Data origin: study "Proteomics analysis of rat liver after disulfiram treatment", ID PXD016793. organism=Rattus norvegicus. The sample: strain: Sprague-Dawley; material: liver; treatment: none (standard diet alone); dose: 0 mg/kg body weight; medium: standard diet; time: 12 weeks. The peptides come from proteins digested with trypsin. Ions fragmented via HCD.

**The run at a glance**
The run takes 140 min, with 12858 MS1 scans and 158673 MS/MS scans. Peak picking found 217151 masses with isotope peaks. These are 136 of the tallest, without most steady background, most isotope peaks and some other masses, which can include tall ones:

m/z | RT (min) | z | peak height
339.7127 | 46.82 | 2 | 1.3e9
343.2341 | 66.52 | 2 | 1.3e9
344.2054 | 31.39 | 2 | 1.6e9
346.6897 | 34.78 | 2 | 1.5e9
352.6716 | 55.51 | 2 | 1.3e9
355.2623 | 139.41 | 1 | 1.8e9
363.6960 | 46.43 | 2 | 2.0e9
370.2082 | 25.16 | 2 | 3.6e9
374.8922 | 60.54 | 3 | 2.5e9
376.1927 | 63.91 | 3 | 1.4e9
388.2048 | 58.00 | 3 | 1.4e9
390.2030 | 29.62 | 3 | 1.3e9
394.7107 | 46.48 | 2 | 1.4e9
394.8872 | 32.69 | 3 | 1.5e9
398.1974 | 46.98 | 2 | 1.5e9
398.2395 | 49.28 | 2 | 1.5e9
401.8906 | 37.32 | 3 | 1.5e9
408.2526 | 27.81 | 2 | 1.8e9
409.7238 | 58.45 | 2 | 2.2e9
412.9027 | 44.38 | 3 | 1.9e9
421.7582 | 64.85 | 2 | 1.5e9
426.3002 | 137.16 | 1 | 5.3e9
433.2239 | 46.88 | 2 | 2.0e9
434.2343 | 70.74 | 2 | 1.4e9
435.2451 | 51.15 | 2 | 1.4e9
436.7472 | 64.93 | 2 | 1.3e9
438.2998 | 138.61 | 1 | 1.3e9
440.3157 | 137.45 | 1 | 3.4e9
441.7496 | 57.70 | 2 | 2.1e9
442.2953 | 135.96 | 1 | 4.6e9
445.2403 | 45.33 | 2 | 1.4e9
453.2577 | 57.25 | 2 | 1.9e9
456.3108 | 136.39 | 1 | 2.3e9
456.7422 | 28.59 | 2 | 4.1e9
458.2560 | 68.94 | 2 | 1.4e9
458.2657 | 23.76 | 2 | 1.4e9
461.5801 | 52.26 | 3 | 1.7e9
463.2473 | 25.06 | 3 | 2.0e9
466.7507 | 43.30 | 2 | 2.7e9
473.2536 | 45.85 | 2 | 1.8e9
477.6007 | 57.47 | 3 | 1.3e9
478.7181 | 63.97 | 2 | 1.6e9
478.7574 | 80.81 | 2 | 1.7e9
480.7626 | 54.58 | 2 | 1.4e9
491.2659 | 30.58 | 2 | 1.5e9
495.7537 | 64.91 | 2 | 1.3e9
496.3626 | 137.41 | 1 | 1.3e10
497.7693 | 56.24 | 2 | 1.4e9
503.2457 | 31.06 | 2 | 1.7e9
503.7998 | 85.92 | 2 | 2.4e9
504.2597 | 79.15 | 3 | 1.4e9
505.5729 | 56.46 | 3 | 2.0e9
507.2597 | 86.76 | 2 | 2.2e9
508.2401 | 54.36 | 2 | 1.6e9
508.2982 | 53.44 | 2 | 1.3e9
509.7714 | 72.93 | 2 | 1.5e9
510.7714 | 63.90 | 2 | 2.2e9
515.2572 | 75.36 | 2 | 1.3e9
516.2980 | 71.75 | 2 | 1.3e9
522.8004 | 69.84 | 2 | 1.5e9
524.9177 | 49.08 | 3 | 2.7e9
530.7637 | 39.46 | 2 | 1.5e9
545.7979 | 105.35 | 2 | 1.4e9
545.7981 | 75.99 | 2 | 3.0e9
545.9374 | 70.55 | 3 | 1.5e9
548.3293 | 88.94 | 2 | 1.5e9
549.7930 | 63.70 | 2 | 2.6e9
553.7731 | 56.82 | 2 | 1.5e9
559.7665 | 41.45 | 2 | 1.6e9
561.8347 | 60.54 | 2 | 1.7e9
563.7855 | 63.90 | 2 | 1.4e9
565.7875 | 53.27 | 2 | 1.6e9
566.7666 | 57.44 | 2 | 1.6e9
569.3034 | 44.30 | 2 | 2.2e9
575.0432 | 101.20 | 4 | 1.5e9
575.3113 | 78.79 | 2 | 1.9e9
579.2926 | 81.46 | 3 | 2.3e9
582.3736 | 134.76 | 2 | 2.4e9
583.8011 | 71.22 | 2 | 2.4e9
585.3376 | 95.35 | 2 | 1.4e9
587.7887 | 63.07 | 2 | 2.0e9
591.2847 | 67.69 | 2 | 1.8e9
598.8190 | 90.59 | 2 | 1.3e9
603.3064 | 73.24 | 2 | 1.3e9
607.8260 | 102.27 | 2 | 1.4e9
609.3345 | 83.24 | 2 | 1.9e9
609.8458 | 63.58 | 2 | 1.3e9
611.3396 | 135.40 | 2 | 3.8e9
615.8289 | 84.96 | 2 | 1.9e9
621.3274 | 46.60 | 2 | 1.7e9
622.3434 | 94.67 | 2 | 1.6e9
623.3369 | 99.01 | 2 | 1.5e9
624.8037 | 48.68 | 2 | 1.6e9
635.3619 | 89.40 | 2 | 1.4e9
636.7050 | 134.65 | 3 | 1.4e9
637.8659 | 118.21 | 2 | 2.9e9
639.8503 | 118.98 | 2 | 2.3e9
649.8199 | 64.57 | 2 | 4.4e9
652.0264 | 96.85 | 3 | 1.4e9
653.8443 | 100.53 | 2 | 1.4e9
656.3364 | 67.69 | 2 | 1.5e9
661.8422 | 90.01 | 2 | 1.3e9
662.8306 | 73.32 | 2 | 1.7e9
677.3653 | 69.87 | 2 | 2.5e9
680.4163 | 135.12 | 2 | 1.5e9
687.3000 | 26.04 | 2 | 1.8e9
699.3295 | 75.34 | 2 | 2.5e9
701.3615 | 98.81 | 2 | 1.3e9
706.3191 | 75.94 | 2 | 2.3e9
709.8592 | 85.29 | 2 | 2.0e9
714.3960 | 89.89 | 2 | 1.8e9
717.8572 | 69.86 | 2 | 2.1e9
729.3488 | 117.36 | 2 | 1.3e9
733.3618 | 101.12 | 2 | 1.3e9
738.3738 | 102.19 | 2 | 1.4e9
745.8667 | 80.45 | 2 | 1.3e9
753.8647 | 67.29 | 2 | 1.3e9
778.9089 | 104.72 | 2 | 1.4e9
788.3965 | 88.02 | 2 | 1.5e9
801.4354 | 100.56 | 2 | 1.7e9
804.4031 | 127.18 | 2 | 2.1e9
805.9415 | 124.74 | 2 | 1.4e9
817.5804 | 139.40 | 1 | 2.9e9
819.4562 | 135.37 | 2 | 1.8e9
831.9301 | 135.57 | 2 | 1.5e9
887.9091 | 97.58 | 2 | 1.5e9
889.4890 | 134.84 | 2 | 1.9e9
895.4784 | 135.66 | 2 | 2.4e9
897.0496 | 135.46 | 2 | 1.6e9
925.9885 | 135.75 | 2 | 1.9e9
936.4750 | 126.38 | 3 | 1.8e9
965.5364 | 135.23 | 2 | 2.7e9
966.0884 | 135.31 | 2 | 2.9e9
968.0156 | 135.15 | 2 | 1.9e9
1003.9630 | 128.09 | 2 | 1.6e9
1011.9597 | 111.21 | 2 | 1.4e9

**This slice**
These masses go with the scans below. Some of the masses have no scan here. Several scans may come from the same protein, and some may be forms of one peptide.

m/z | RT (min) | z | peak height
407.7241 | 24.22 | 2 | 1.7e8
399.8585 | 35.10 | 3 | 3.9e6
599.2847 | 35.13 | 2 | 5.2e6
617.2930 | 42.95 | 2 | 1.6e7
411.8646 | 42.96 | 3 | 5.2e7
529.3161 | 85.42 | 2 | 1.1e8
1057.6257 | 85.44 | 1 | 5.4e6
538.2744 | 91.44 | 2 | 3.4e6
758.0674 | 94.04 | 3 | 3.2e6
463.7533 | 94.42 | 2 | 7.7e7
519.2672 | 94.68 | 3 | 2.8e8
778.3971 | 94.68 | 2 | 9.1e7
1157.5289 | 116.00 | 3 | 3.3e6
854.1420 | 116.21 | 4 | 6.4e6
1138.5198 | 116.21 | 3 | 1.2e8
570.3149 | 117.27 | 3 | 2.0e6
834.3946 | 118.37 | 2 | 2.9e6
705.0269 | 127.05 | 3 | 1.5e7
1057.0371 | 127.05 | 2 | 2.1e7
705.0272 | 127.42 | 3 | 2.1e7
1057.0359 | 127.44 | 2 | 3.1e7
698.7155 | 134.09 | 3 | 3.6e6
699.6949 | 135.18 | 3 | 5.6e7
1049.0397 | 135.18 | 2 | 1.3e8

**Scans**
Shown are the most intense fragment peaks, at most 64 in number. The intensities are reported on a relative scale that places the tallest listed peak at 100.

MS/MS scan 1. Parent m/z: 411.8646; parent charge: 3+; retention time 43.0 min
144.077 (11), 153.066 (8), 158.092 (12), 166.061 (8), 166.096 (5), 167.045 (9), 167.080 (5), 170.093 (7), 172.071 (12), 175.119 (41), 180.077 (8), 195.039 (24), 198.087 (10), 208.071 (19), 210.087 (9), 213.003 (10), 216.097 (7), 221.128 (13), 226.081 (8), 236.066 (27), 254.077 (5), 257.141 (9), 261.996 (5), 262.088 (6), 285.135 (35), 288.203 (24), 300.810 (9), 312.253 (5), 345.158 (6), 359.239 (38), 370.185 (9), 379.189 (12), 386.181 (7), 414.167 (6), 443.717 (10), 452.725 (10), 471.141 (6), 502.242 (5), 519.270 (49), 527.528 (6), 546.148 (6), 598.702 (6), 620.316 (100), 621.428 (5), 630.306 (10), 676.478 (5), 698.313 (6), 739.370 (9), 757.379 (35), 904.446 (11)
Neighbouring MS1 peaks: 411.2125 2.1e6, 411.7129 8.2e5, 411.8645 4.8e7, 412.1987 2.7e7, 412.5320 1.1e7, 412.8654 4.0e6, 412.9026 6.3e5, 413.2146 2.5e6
What each peak is: 175.119 y1, 288.203 y2, 359.239 y3, 519.270 y4, 620.316 y5, 757.379 y6, 379.189 y6++, 904.446 y7, 452.725 y7++, 172.071 b2, 158.092 y1-NH3, 502.242 y4-NH3, 739.370 y6-H2O, 370.185 y6-H2O++, 443.717 y7-H2O++, 144.077 a2, 198.087 GGT-H2O internal, 216.097 GGT internal, 257.141 FH-CO internal, 262.088 TC(+57.02) internal, 285.135 FH internal, 345.158 C(+57.02)AL internal, 386.181 TFH internal
Proposed sequence: NGGTFHTC(+57.02)ALR
P(correct): 99%

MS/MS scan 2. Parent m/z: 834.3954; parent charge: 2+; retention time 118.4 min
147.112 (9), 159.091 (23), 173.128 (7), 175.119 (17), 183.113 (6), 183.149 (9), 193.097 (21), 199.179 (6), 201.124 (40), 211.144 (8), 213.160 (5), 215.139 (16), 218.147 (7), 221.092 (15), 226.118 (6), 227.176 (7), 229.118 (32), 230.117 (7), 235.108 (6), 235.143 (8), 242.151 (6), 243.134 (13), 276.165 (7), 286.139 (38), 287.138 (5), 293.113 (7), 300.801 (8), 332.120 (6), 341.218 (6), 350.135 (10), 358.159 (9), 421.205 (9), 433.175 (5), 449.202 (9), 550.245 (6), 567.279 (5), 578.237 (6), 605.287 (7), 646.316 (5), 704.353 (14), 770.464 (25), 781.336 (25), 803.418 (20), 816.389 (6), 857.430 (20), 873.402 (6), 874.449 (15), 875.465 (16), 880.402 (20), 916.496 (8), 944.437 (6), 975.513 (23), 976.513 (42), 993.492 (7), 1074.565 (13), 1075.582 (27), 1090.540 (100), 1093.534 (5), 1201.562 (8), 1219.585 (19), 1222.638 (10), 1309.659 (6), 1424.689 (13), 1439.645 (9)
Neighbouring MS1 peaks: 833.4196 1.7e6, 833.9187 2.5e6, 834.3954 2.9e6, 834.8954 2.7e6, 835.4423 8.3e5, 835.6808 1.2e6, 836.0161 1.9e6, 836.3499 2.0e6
What each peak is: 147.112 y1, 218.147 y2, 781.336 y6, 880.402 y7, 993.492 y8, 1090.540 y9, 1219.585 y10, 229.118 b2, 286.139 b3, 449.202 b4, 578.237 b5, 1201.562 y10-H2O, 201.124 a2, 421.205 a4, 350.135 GYE internal, 159.091 W immonium
Proposed sequence: DLGYEPLVSW(+31.99)EEAK
P(correct): 85%

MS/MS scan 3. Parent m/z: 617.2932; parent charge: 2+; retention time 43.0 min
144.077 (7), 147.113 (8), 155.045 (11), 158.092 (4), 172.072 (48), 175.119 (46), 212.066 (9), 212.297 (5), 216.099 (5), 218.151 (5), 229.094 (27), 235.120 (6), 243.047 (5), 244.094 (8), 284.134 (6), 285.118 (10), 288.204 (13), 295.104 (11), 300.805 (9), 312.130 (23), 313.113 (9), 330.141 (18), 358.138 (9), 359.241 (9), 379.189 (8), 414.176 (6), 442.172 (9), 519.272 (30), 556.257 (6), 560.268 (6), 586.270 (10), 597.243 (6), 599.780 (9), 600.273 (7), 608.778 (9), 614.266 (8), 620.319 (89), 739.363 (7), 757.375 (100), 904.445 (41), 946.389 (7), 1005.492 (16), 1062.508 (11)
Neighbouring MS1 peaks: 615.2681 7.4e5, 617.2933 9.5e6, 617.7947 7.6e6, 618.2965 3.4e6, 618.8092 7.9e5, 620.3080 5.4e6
Same neutral mass as scan 1, at another charge and at about the same time. Shared peaks include scan 1's y1, y2, y3, y4, y5, y6, y6++ and y7.
What each peak is: 175.119 y1, 288.204 y2, 359.241 y3, 519.272 y4, 620.319 y5, 757.375 y6, 379.189 y6++, 904.445 y7, 1005.492 y8, 1062.508 y9, 560.268 y10++, 172.072 b2, 229.094 b3, 330.141 b4, 614.266 b6, 946.389 b9, 158.092 y1-NH3, 739.363 y6-H2O, 155.045 b2-NH3, 212.066 b3-NH3, 312.130 b4-H2O, 313.113 b4-NH3, 597.243 b6-NH3, 144.077 a2, 586.270 a6, 608.778 p-NH3++, 216.099 GGT internal
Proposed sequence: NGGTFHTC(+57.02)ALR
P(correct): 99%

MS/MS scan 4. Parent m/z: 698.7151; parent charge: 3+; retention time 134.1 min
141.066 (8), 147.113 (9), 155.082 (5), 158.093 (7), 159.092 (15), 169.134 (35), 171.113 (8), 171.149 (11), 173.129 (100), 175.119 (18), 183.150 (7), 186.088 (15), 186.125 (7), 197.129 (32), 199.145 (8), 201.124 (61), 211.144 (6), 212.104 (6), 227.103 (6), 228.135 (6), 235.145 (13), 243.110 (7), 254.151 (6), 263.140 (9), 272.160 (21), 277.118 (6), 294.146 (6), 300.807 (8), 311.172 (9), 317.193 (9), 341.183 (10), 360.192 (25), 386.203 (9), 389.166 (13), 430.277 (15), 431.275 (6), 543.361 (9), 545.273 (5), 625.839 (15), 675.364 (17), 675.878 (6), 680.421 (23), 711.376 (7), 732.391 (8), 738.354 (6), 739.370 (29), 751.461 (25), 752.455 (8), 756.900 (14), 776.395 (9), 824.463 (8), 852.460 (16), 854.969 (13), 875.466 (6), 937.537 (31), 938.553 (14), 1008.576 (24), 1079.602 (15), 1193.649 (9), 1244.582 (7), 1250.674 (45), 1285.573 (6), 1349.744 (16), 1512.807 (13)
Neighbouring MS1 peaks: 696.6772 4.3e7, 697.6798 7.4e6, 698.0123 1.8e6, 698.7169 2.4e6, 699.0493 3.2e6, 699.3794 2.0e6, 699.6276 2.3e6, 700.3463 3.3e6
What each peak is: 175.119 y1, 317.193 y3, 430.277 y4, 543.361 y5, 680.421 y6, 751.461 y7, 937.537 y8, 1008.576 y9, 1079.602 y10, 1193.649 y11, 1250.674 y12, 625.839 y12++, 1349.744 y13, 1512.807 y14, 756.900 y14++, 854.969 y16++, 201.124 b2, 272.160 b3, 386.203 b4, 776.395 b15++, 158.093 y1-NH3, 254.151 b3-H2O, 173.129 a2, 169.134 PV-CO internal, 186.088 AN internal, 197.129 PV internal, 212.104 NP internal, 235.145 VY-CO internal, 243.110 GNA internal, 263.140 VY internal, 311.172 NPV internal, 360.192 PVY internal, 159.092 W immonium
Proposed sequence: SIANPVYVGNAAWAHILAAR
P(correct): 99%

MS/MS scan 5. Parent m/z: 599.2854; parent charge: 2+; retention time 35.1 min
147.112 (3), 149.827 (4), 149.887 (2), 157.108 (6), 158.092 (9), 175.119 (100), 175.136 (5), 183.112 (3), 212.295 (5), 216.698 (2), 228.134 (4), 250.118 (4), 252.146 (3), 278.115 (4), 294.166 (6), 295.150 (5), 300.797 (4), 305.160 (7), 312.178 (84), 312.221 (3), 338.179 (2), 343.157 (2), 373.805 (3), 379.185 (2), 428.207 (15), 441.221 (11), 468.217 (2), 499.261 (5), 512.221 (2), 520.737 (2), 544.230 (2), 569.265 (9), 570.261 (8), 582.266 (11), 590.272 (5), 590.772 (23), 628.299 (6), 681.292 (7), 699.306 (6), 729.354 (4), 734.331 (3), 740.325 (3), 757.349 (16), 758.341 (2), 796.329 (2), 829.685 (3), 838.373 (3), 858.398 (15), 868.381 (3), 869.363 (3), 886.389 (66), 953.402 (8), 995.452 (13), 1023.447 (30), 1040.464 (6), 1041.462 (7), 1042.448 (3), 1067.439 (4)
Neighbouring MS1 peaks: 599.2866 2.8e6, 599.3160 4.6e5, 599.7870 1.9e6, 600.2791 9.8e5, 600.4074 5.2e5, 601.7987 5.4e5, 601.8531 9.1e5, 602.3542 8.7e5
What each peak is: 175.119 y1, 312.178 y2, 441.221 y3, 570.261 y4, 699.306 y5, 428.207 y6++, 228.134 b2, 343.157 b3, 499.261 b4, 628.299 b5, 757.349 b6, 886.389 b7, 1023.447 b8, 512.221 b8++, 157.108 y1-H2O, 158.092 y1-NH3, 294.166 y2-H2O, 295.150 y2-NH3, 681.292 y5-H2O, 838.373 y6-NH3, 953.402 y7-NH3, 1067.439 y8-NH3, 740.325 b6-NH3, 868.381 b7-H2O, 869.363 b7-NH3, 729.354 a6, 858.398 a7, 995.452 a8, 590.272 p-H2O++, 590.772 p-NH3++
Proposed sequence: LNDREEEHR
P(correct): 99%

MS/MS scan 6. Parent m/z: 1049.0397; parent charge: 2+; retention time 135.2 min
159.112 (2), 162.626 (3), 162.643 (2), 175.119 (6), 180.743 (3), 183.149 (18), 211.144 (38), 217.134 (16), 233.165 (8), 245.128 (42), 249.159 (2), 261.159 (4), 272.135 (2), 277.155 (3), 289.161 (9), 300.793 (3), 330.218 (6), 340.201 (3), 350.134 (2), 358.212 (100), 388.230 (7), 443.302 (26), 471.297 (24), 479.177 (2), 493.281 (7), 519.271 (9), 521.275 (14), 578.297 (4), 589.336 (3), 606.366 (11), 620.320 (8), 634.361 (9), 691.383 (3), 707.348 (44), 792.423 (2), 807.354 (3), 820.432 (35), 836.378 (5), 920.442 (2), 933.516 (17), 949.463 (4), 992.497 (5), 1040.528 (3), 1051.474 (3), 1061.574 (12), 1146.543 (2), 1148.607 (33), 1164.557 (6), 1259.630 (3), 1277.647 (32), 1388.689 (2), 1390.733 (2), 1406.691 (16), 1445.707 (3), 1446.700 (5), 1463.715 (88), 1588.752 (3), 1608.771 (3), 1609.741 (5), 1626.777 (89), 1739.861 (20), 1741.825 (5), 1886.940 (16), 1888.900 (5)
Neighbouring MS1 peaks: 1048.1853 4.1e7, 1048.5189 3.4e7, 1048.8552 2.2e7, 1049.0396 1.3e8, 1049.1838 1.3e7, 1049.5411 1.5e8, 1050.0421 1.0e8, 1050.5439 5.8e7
What each peak is: 175.119 y1, 289.161 y2, 388.230 y3, 519.271 y4, 620.320 y5, 707.348 y6, 933.516 y8, 1061.574 y9, 1148.607 y10, 1406.691 y12, 1463.715 y13, 1626.777 y14, 1739.861 y15, 1886.940 y16, 992.497 y17++, 211.144 b2, 358.212 b3, 471.297 b4, 634.361 b5, 691.383 b6, 820.432 b7, 949.463 b8, 1164.557 b10, 1277.647 b11, 1390.733 b12, 272.135 y2-NH3, 1388.689 y12-H2O, 1445.707 y13-H2O, 1446.700 y13-NH3, 1608.771 y14-H2O, 1609.741 y14-NH3, 340.201 b3-H2O, 1146.543 b10-H2O, 1259.630 b11-H2O, 183.149 a2, 330.218 a3, 443.302 a4, 606.366 a5, 1040.528 p-NH3++, 217.134 PF-CO internal, 233.165 FI-CO internal, 245.128 PF internal, 249.159 IY-CO internal, 261.159 FI internal, 277.155 IY internal, 350.134 YGE internal, 479.177 YGEE internal, 521.275 PFIY internal, 578.297 PFIYG internal
Proposed sequence: LPFIYGEESQIISTMVNR
P(correct): 99%

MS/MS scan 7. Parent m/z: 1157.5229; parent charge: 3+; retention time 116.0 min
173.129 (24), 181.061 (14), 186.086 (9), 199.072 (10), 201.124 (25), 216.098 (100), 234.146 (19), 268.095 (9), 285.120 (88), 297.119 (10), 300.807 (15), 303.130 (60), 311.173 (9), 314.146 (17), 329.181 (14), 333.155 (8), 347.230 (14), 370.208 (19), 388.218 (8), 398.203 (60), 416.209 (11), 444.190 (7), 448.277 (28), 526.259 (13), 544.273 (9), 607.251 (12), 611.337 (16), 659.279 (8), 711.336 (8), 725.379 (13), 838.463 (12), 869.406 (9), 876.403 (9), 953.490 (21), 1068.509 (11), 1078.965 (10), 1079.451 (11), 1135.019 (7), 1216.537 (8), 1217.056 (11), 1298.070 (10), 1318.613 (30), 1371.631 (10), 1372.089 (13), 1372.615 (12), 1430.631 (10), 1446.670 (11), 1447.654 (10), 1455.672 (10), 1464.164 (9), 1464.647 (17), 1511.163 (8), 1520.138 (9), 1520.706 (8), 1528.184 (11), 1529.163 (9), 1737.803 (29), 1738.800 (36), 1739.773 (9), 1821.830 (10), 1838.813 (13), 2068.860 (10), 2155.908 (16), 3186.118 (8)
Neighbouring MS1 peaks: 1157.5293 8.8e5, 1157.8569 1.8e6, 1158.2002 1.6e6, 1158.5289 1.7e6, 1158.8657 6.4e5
What each peak is: 234.146 y2, 347.230 y3, 448.277 y4, 611.337 y5, 725.379 y6, 838.463 y7, 953.490 y8, 1068.509 y9, 1318.613 y11, 1446.670 y12, 1737.803 y14, 869.406 y14++, 2155.908 y18, 1135.019 y19++, 1216.537 y20++, 1298.070 y21++, 1371.631 y22++, 1464.164 y24++, 1528.184 y25++, 216.098 b2, 303.130 b3, 416.209 b4, 544.273 b5, 1430.631 b24++, 1821.830 y15-NH3, 199.072 b2-NH3, 285.120 b3-H2O, 398.203 b4-H2O, 526.259 b5-H2O, 711.336 b7-H2O, 388.218 a4, 173.129 SI-CO internal, 186.086 QG internal, 201.124 SI internal, 311.173 QSI-H2O internal, 314.146 QGQ internal, 329.181 QSI internal, 333.155 GQF internal, 1738.800 y14 isotope
Proposed sequence: SQSIQGQFYYISDDTPH(+57.02)QSYDDLNYTLSK
P(correct): 75%

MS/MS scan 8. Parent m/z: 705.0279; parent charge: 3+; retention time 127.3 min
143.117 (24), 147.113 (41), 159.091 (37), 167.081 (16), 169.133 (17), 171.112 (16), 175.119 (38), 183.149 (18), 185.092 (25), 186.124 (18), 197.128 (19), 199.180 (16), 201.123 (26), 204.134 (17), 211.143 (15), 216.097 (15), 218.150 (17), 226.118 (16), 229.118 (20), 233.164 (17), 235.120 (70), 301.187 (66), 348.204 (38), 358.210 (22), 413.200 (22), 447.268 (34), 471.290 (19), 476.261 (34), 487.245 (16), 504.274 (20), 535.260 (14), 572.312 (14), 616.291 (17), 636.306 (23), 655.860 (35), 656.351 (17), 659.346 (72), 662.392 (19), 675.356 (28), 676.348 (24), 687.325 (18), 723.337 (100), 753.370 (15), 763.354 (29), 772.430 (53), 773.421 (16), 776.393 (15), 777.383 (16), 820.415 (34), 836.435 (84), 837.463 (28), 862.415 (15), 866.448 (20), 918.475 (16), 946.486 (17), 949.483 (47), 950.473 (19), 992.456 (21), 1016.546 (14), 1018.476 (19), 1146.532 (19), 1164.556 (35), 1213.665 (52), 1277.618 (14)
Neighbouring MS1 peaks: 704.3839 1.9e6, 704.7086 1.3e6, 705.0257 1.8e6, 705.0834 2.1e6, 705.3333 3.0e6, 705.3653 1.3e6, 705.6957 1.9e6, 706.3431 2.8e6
Compared with scan 6, the neutral mass is about 16.00 Da heavier. The peaks in common include scan 6's b2, b3, b4, b7, b8, b10 and y1. Shifted by that mass: scan 6's y4 to 535.260, y5 to 636.306, y6 to 723.337.
What each peak is: 175.119 y1, 535.260 y4, 636.306 y5, 723.337 y6, 836.435 y7, 211.143 b2, 358.210 b3, 471.290 b4, 820.415 b7, 949.483 b8, 1164.556 b10, 1277.618 b11, 572.312 y5-CH4SO, 659.346 y6-CH4SO, 772.430 y7-CH4SO, 1018.476 b9-H2O, 1146.532 b10-H2O, 183.149 a2
Proposed sequence: LPFIYGEESQIISTM(+15.99)VNR
P(correct): 99%

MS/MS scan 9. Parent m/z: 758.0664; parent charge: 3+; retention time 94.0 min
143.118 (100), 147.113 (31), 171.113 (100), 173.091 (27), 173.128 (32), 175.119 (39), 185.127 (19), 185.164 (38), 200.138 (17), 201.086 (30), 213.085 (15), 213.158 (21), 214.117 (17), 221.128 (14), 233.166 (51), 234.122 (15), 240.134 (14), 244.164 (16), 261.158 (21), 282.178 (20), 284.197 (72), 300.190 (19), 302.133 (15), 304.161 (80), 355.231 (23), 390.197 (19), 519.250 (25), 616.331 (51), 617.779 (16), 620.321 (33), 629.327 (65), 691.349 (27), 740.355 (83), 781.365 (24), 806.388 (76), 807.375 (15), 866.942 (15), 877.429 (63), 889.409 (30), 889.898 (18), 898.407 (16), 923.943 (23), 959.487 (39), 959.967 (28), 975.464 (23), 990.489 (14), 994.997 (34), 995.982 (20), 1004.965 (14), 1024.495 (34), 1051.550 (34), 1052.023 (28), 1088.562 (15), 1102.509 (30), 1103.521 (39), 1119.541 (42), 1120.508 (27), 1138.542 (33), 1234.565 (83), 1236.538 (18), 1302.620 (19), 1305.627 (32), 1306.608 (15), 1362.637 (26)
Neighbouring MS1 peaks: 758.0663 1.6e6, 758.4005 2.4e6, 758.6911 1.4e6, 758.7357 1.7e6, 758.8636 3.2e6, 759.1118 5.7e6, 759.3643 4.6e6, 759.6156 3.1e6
What each peak is: 175.119 y1, 620.321 y5, 1119.541 y10, 1234.565 y11, 617.779 y11++, 1362.637 y12, 866.942 y16++, 959.487 y18++, 994.997 y19++, 1051.550 y20++, 171.113 b2, 284.197 b3, 355.231 b4, 740.355 y6-NH3, 1102.509 y10-NH3, 143.118 a2, 1103.521 y10-NH3 isotope
Proposed sequence: AVLAANGSILKN(+0.98)GGTFHTC(+57.02)ALR
P(correct): 85%

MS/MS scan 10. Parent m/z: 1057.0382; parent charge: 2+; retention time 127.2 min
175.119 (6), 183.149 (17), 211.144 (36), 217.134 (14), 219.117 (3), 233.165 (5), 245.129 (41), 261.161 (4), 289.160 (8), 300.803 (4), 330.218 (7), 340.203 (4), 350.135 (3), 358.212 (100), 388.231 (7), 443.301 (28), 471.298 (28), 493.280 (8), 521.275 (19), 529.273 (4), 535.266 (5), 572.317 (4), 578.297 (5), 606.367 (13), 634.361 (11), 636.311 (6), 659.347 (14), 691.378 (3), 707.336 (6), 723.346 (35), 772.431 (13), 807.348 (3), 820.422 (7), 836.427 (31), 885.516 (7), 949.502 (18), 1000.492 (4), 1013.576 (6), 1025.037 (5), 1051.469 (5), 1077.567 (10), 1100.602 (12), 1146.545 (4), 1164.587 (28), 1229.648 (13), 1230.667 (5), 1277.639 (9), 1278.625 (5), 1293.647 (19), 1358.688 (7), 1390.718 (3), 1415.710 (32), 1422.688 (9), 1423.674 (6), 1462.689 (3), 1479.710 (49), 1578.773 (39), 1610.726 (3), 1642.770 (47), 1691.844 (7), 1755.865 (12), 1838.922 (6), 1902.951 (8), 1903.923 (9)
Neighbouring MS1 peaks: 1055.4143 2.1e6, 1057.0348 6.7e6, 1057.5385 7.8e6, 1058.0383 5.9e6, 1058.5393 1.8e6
The same neutral mass as scan 8, in a different charge state and at about the same time. Recurring here: scan 8's b4, b7, b11, y1, y4, y5, y6 and y7.
What each peak is: 175.119 y1, 289.160 y2, 388.231 y3, 535.266 y4, 636.311 y5, 723.346 y6, 836.427 y7, 949.502 y8, 1077.567 y9, 1164.587 y10, 1293.647 y11, 1422.688 y12, 1479.710 y13, 1642.770 y14, 1755.865 y15, 1902.951 y16, 1000.492 y17++, 211.144 b2, 358.212 b3, 471.298 b4, 634.361 b5, 691.378 b6, 820.422 b7, 1277.639 b11, 1390.718 b12, 572.317 y5-CH4SO, 659.347 y6-CH4SO, 772.431 y7-CH4SO, 885.516 y8-CH4SO, 1013.576 y9-CH4SO, 1100.602 y10-CH4SO, 1229.648 y11-CH4SO, 1358.688 y12-CH4SO, 1415.710 y13-CH4SO, 1462.689 y13-NH3, 1578.773 y14-CH4SO, 1838.922 y16-CH4SO, 340.203 b3-H2O, 1146.545 b10-H2O, 183.149 a2, 330.218 a3, 443.301 a4, 606.367 a5, 1025.037 p-CH4SO++, 217.134 PF-CO internal, 233.165 FI-CO internal, 245.129 PF internal, 261.161 FI internal, 350.135 YGE internal, 521.275 PFIY internal, 578.297 PFIYG internal, 707.336 PFIYGE internal
Proposed sequence: LPFIYGEESQIISTM(+15.99)VNR
P(correct): 99%

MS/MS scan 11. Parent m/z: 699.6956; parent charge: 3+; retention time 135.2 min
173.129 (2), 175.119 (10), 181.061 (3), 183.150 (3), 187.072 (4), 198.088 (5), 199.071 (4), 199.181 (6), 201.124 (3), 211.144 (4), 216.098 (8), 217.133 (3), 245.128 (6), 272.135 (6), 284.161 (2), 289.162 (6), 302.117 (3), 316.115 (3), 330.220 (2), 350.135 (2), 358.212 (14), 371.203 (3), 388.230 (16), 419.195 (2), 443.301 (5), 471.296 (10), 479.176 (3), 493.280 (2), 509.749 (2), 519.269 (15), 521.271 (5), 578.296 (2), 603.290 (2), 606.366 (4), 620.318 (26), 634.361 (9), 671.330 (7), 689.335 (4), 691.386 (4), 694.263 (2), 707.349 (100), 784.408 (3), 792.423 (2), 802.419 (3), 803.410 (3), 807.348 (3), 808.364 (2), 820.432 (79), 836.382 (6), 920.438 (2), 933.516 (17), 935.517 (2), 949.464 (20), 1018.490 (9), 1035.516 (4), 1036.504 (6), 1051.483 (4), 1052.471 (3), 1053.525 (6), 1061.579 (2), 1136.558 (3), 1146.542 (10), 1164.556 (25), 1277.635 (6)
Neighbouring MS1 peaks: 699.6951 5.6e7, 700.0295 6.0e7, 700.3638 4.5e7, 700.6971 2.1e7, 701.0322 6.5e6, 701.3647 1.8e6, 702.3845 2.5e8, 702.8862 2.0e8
Same neutral mass as scan 6, at another charge and at about the same time. Shared peaks include scan 6's y1, y2, y3, y4, y5, y6, y8 and y9.
What each peak is: 175.119 y1, 289.162 y2, 388.230 y3, 519.269 y4, 620.318 y5, 707.349 y6, 933.516 y8, 1061.579 y9, 211.144 b2, 358.212 b3, 471.296 b4, 634.361 b5, 691.386 b6, 949.464 b8, 1036.504 b9, 1164.556 b10, 1277.635 b11, 272.135 y2-NH3, 371.203 y3-NH3, 603.290 y5-NH3, 689.335 y6-H2O, 803.410 y7-NH3, 802.419 b7-H2O, 1018.490 b9-H2O, 1146.542 b10-H2O, 183.150 a2, 330.220 a3, 443.301 a4, 606.366 a5, 1136.558 a10, 173.129 IS-CO internal, 187.072 GE internal, 198.088 SQ-H2O internal, 201.124 IS internal, 216.098 SQ internal, 217.133 PF-CO internal, 245.128 PF internal, 316.115 GEE internal, 350.135 YGE internal, 419.195 STMV internal, 479.176 YGEE internal, 578.296 PFIYG internal
Proposed sequence: LPFIYGEESQIISTMVNR
P(correct): 99%

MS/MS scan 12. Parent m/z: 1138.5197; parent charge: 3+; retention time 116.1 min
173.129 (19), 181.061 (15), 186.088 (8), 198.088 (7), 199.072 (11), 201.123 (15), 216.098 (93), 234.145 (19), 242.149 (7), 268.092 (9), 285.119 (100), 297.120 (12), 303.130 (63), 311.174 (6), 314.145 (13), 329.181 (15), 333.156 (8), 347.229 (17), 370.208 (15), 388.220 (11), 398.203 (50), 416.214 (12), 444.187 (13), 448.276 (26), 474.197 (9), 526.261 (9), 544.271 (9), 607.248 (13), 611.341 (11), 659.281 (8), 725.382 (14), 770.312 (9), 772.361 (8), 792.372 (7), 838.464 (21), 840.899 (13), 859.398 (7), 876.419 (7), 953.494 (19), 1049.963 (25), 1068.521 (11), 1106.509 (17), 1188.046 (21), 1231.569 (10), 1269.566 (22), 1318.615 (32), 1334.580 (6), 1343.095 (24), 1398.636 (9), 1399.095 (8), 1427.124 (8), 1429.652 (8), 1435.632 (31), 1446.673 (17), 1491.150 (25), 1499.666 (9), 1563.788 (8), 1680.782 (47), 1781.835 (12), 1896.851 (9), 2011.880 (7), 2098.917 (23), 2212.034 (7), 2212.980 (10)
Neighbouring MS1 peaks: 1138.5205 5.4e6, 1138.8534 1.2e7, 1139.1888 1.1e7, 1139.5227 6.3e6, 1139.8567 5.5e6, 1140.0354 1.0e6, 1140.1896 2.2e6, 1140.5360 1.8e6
What each peak is: 234.145 y2, 347.229 y3, 448.276 y4, 611.341 y5, 725.382 y6, 838.464 y7, 953.494 y8, 1068.521 y9, 1231.569 y10, 1318.615 y11, 1446.673 y12, 792.372 y13++, 1680.782 y14, 840.899 y14++, 1781.835 y15, 1896.851 y16, 2011.880 y17, 2098.917 y18, 1049.963 y18++, 1106.509 y19++, 1188.046 y20++, 1269.566 y21++, 1343.095 y22++, 1435.632 y24++, 1499.666 y25++, 216.098 b2, 303.130 b3, 416.214 b4, 544.271 b5, 876.419 b8, 1429.652 y12-NH3, 1334.580 y22-NH3++, 1427.124 y24-NH3++, 1491.150 y25-NH3++, 198.088 b2-H2O, 199.072 b2-NH3, 285.119 b3-H2O, 398.203 b4-H2O, 526.261 b5-H2O, 859.398 b8-NH3, 388.220 a4, 173.129 SI-CO internal, 186.088 QG internal, 201.123 SI internal, 242.149 IQ internal, 311.174 QSI-H2O internal, 314.145 QGQ internal, 329.181 QSI internal, 333.156 GQF internal
Proposed sequence: SQSIQGQFYYISDDTPHQSYDDLNYTLSK
P(correct): 99%

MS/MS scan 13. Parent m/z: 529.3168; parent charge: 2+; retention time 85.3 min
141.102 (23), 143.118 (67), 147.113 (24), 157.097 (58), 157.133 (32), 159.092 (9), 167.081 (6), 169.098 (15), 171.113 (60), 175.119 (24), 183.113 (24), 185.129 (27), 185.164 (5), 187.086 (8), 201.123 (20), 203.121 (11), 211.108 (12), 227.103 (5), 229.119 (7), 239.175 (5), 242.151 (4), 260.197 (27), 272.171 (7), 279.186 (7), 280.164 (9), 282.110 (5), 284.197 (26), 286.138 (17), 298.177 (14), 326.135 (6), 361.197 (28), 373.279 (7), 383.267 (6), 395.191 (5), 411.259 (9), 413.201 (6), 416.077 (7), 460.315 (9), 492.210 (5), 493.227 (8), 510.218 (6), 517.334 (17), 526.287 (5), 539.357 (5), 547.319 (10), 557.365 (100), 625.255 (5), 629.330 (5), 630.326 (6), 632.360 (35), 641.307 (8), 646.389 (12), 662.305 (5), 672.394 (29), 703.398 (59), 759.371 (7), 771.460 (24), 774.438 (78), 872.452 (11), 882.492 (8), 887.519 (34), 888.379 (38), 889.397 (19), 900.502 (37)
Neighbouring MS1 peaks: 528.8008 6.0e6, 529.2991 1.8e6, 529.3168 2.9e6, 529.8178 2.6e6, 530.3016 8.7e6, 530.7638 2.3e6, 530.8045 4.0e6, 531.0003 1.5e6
What each peak is: 147.113 y1, 260.197 y2, 373.279 y3, 460.315 y4, 517.334 y5, 632.360 y6, 703.398 y7, 774.438 y8, 887.519 y9, 171.113 b2, 284.197 b3, 143.118 a2
Proposed sequence: AVLAAN(+0.98)GSILK
P(correct): 99%

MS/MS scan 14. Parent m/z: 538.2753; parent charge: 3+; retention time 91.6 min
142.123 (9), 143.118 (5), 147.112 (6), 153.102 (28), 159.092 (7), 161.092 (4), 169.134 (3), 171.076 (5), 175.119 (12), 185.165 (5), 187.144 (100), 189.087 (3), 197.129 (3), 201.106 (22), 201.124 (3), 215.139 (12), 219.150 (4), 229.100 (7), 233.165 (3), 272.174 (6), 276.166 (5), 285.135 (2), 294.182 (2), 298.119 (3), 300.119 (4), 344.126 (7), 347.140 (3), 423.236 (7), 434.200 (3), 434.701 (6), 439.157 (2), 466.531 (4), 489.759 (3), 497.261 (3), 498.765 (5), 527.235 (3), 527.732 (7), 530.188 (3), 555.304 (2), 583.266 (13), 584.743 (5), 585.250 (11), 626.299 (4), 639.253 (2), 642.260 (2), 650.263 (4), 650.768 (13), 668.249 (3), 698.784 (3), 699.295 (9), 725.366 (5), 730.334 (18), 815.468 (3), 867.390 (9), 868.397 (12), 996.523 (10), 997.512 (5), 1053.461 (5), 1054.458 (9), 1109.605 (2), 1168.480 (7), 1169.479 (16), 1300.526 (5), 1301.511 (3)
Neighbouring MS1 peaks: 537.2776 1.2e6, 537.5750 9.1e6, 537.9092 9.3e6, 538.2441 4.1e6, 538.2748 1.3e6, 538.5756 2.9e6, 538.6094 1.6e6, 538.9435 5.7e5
What each peak is: 175.119 y1, 497.261 y3, 626.299 y4, 725.366 y5, 996.523 y8, 498.765 y8++, 1109.605 y9, 555.304 y9++, 189.087 b2, 489.759 y8-H2O++, 171.076 b2-H2O, 300.119 b3-H2O, 161.092 a2, 159.092 W immonium
Proposed sequence: TSEWIGTLVEQH(+57.02)R
P(correct): 40%

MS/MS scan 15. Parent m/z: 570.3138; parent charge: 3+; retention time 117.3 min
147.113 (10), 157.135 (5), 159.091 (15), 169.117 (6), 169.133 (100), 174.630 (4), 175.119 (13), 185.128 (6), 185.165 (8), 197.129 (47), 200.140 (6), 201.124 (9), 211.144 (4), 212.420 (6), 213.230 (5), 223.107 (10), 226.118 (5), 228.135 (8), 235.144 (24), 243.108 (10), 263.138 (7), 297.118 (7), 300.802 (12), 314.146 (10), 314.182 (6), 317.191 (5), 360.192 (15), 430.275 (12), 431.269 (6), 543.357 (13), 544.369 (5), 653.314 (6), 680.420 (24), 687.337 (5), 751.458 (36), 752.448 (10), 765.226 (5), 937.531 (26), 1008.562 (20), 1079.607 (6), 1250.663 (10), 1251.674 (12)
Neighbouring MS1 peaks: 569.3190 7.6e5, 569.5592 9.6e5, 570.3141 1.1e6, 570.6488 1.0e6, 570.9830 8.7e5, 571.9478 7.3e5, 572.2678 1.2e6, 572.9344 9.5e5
Against scan 4, this peptide measures about 385.20 Da lighter. Shared peaks include that scan's y4, y5, y6, y7, y8, y9, y10 and y12.
What each peak is: 175.119 y1, 317.191 y3, 430.275 y4, 543.357 y5, 680.420 y6, 751.458 y7, 937.531 y8, 1008.562 y9, 1079.607 y10, 1250.663 y12, 197.129 b2, 360.192 b3, 169.133 a2, 157.135 LA-CO internal, 185.128 LA internal, 235.144 VY-CO internal, 243.108 GNA internal, 263.138 VY internal, 314.146 GNAA internal, 159.091 W immonium, 1251.674 y12 isotope
Proposed sequence: PVYVGNAAWAHILAAR
P(correct): 99%

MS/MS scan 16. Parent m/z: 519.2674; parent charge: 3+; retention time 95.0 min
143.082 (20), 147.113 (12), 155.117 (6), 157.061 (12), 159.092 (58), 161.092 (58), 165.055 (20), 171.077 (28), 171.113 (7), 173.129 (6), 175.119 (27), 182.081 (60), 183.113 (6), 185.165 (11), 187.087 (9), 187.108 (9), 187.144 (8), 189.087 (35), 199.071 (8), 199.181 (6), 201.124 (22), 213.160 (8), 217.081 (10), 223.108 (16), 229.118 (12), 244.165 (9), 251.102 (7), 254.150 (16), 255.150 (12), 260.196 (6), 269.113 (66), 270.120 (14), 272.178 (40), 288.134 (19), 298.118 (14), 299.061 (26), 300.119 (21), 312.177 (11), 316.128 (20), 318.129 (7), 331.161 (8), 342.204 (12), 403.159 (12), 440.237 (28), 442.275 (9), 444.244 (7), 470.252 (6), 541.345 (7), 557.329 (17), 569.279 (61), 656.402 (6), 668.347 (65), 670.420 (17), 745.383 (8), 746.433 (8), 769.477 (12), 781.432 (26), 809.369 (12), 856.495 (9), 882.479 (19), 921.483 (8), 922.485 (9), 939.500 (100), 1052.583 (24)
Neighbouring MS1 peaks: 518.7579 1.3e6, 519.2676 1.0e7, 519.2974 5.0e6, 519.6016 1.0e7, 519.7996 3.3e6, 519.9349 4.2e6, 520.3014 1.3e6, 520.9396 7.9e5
What each peak is: 175.119 y1, 312.177 y2, 440.237 y3, 569.279 y4, 668.347 y5, 781.432 y6, 882.479 y7, 939.500 y8, 470.252 y8++, 1052.583 y9, 189.087 b2, 318.129 b3, 921.483 y8-H2O, 171.077 b2-H2O, 300.119 b3-H2O, 161.092 a2, 171.113 IG internal, 185.165 LV-CO internal, 199.071 SE-H2O internal, 201.124 VE-CO internal, 213.160 LV internal, 217.081 SE internal, 229.118 VE internal, 288.134 EW-CO internal, 298.118 EW-H2O internal, 316.128 EW internal, 342.204 LVE internal, 403.159 SEW internal, 159.092 W immonium, 922.485 y8-H2O isotope
Proposed sequence: TSEWIGTLVEQHR
P(correct): 99%

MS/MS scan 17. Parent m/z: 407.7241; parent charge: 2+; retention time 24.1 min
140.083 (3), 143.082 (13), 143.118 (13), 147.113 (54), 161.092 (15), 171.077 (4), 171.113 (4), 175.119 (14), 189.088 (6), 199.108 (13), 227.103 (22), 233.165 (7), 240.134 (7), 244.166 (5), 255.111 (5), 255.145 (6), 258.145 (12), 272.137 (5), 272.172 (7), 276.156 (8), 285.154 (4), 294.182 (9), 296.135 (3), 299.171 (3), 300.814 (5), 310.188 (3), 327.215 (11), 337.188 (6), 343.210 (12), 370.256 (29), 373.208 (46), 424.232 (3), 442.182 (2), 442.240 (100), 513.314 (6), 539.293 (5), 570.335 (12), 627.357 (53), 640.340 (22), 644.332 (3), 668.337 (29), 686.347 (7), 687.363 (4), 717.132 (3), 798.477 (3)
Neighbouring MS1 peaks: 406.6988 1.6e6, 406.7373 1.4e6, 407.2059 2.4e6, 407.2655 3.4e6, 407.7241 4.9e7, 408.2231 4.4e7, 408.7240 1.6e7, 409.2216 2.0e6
What each peak is: 147.113 y1, 276.156 y2, 373.208 y3, 644.332 y5, 171.113 b2, 327.215 b3, 442.240 b4, 539.293 b5, 668.337 b6, 258.145 y2-H2O, 310.188 b3-NH3, 424.232 b4-H2O, 143.118 a2, 640.340 a6, 199.108 PE-CO internal, 227.103 PE internal, 272.137 RD internal
Proposed sequence: GLRDPEK
P(correct): 99%

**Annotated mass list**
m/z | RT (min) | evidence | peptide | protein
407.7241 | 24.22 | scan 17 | GLRDPEK | Hsd3b5
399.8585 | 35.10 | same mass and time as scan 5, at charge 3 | LNDREEEHR | Hsd3b5
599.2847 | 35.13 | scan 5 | LNDREEEHR | Hsd3b5
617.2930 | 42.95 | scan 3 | NGGTFHTC(+57.02)ALR | Hsd3b5
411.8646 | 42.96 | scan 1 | NGGTFHTC(+57.02)ALR | Hsd3b5
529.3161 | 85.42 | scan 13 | AVLAAN(+0.98)GSILK | Hsd3b5 (or a close relative)
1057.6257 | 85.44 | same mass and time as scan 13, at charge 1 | AVLAAN(+0.98)GSILK | Hsd3b5 (or a close relative)
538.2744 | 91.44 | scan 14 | TSEWIGTLVEQH(+57.02)R (only a guess) | Hsd3b5 (or a close relative), if the peptide is right
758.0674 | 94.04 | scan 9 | AVLAANGSILKN(+0.98)GGTFHTC(+57.02)ALR | Hsd3b5
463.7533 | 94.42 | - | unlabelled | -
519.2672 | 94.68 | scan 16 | TSEWIGTLVEQHR | Hsd3b5 (or a close relative)
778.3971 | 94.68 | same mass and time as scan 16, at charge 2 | TSEWIGTLVEQHR | Hsd3b5 (or a close relative)
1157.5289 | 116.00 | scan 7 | SQSIQGQFYYISDDTPH(+57.02)QSYDDLNYTLSK (uncertain) | Hsd3b5, if the peptide is right
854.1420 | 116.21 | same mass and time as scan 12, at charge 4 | SQSIQGQFYYISDDTPHQSYDDLNYTLSK | Hsd3b5
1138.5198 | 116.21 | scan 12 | SQSIQGQFYYISDDTPHQSYDDLNYTLSK | Hsd3b5
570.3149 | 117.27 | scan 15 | PVYVGNAAWAHILAAR | Hsd3b5
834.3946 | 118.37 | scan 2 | DLGYEPLVSW(+31.99)EEAK | Hsd3b5 (or a close relative)
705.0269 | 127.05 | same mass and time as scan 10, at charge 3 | LPFIYGEESQIISTM(+15.99)VNR | Hsd3b5
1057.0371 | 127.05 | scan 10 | LPFIYGEESQIISTM(+15.99)VNR | Hsd3b5
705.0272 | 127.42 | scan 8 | LPFIYGEESQIISTM(+15.99)VNR | Hsd3b5
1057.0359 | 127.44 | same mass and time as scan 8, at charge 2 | LPFIYGEESQIISTM(+15.99)VNR | Hsd3b5
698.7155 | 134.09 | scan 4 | SIANPVYVGNAAWAHILAAR | Hsd3b5
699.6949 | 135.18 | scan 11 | LPFIYGEESQIISTMVNR | Hsd3b5
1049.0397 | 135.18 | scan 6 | LPFIYGEESQIISTMVNR | Hsd3b5

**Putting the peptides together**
- Scans 1, 2, 3, 4, 5, 6, 8, 9, 10, 11, 12, 13, 15, 16 and 17: 11 peptides of NADPH-dependent 3-keto-steroid reductase Hsd3b5 (Hsd3b5, P27364). These scans cover residues 139-147, 165-204, 219-274, 337-350 and 353-365 of its 373 residues. 3 of the peptides could also come from a close relative. Scans 7 and 14 may belong here too.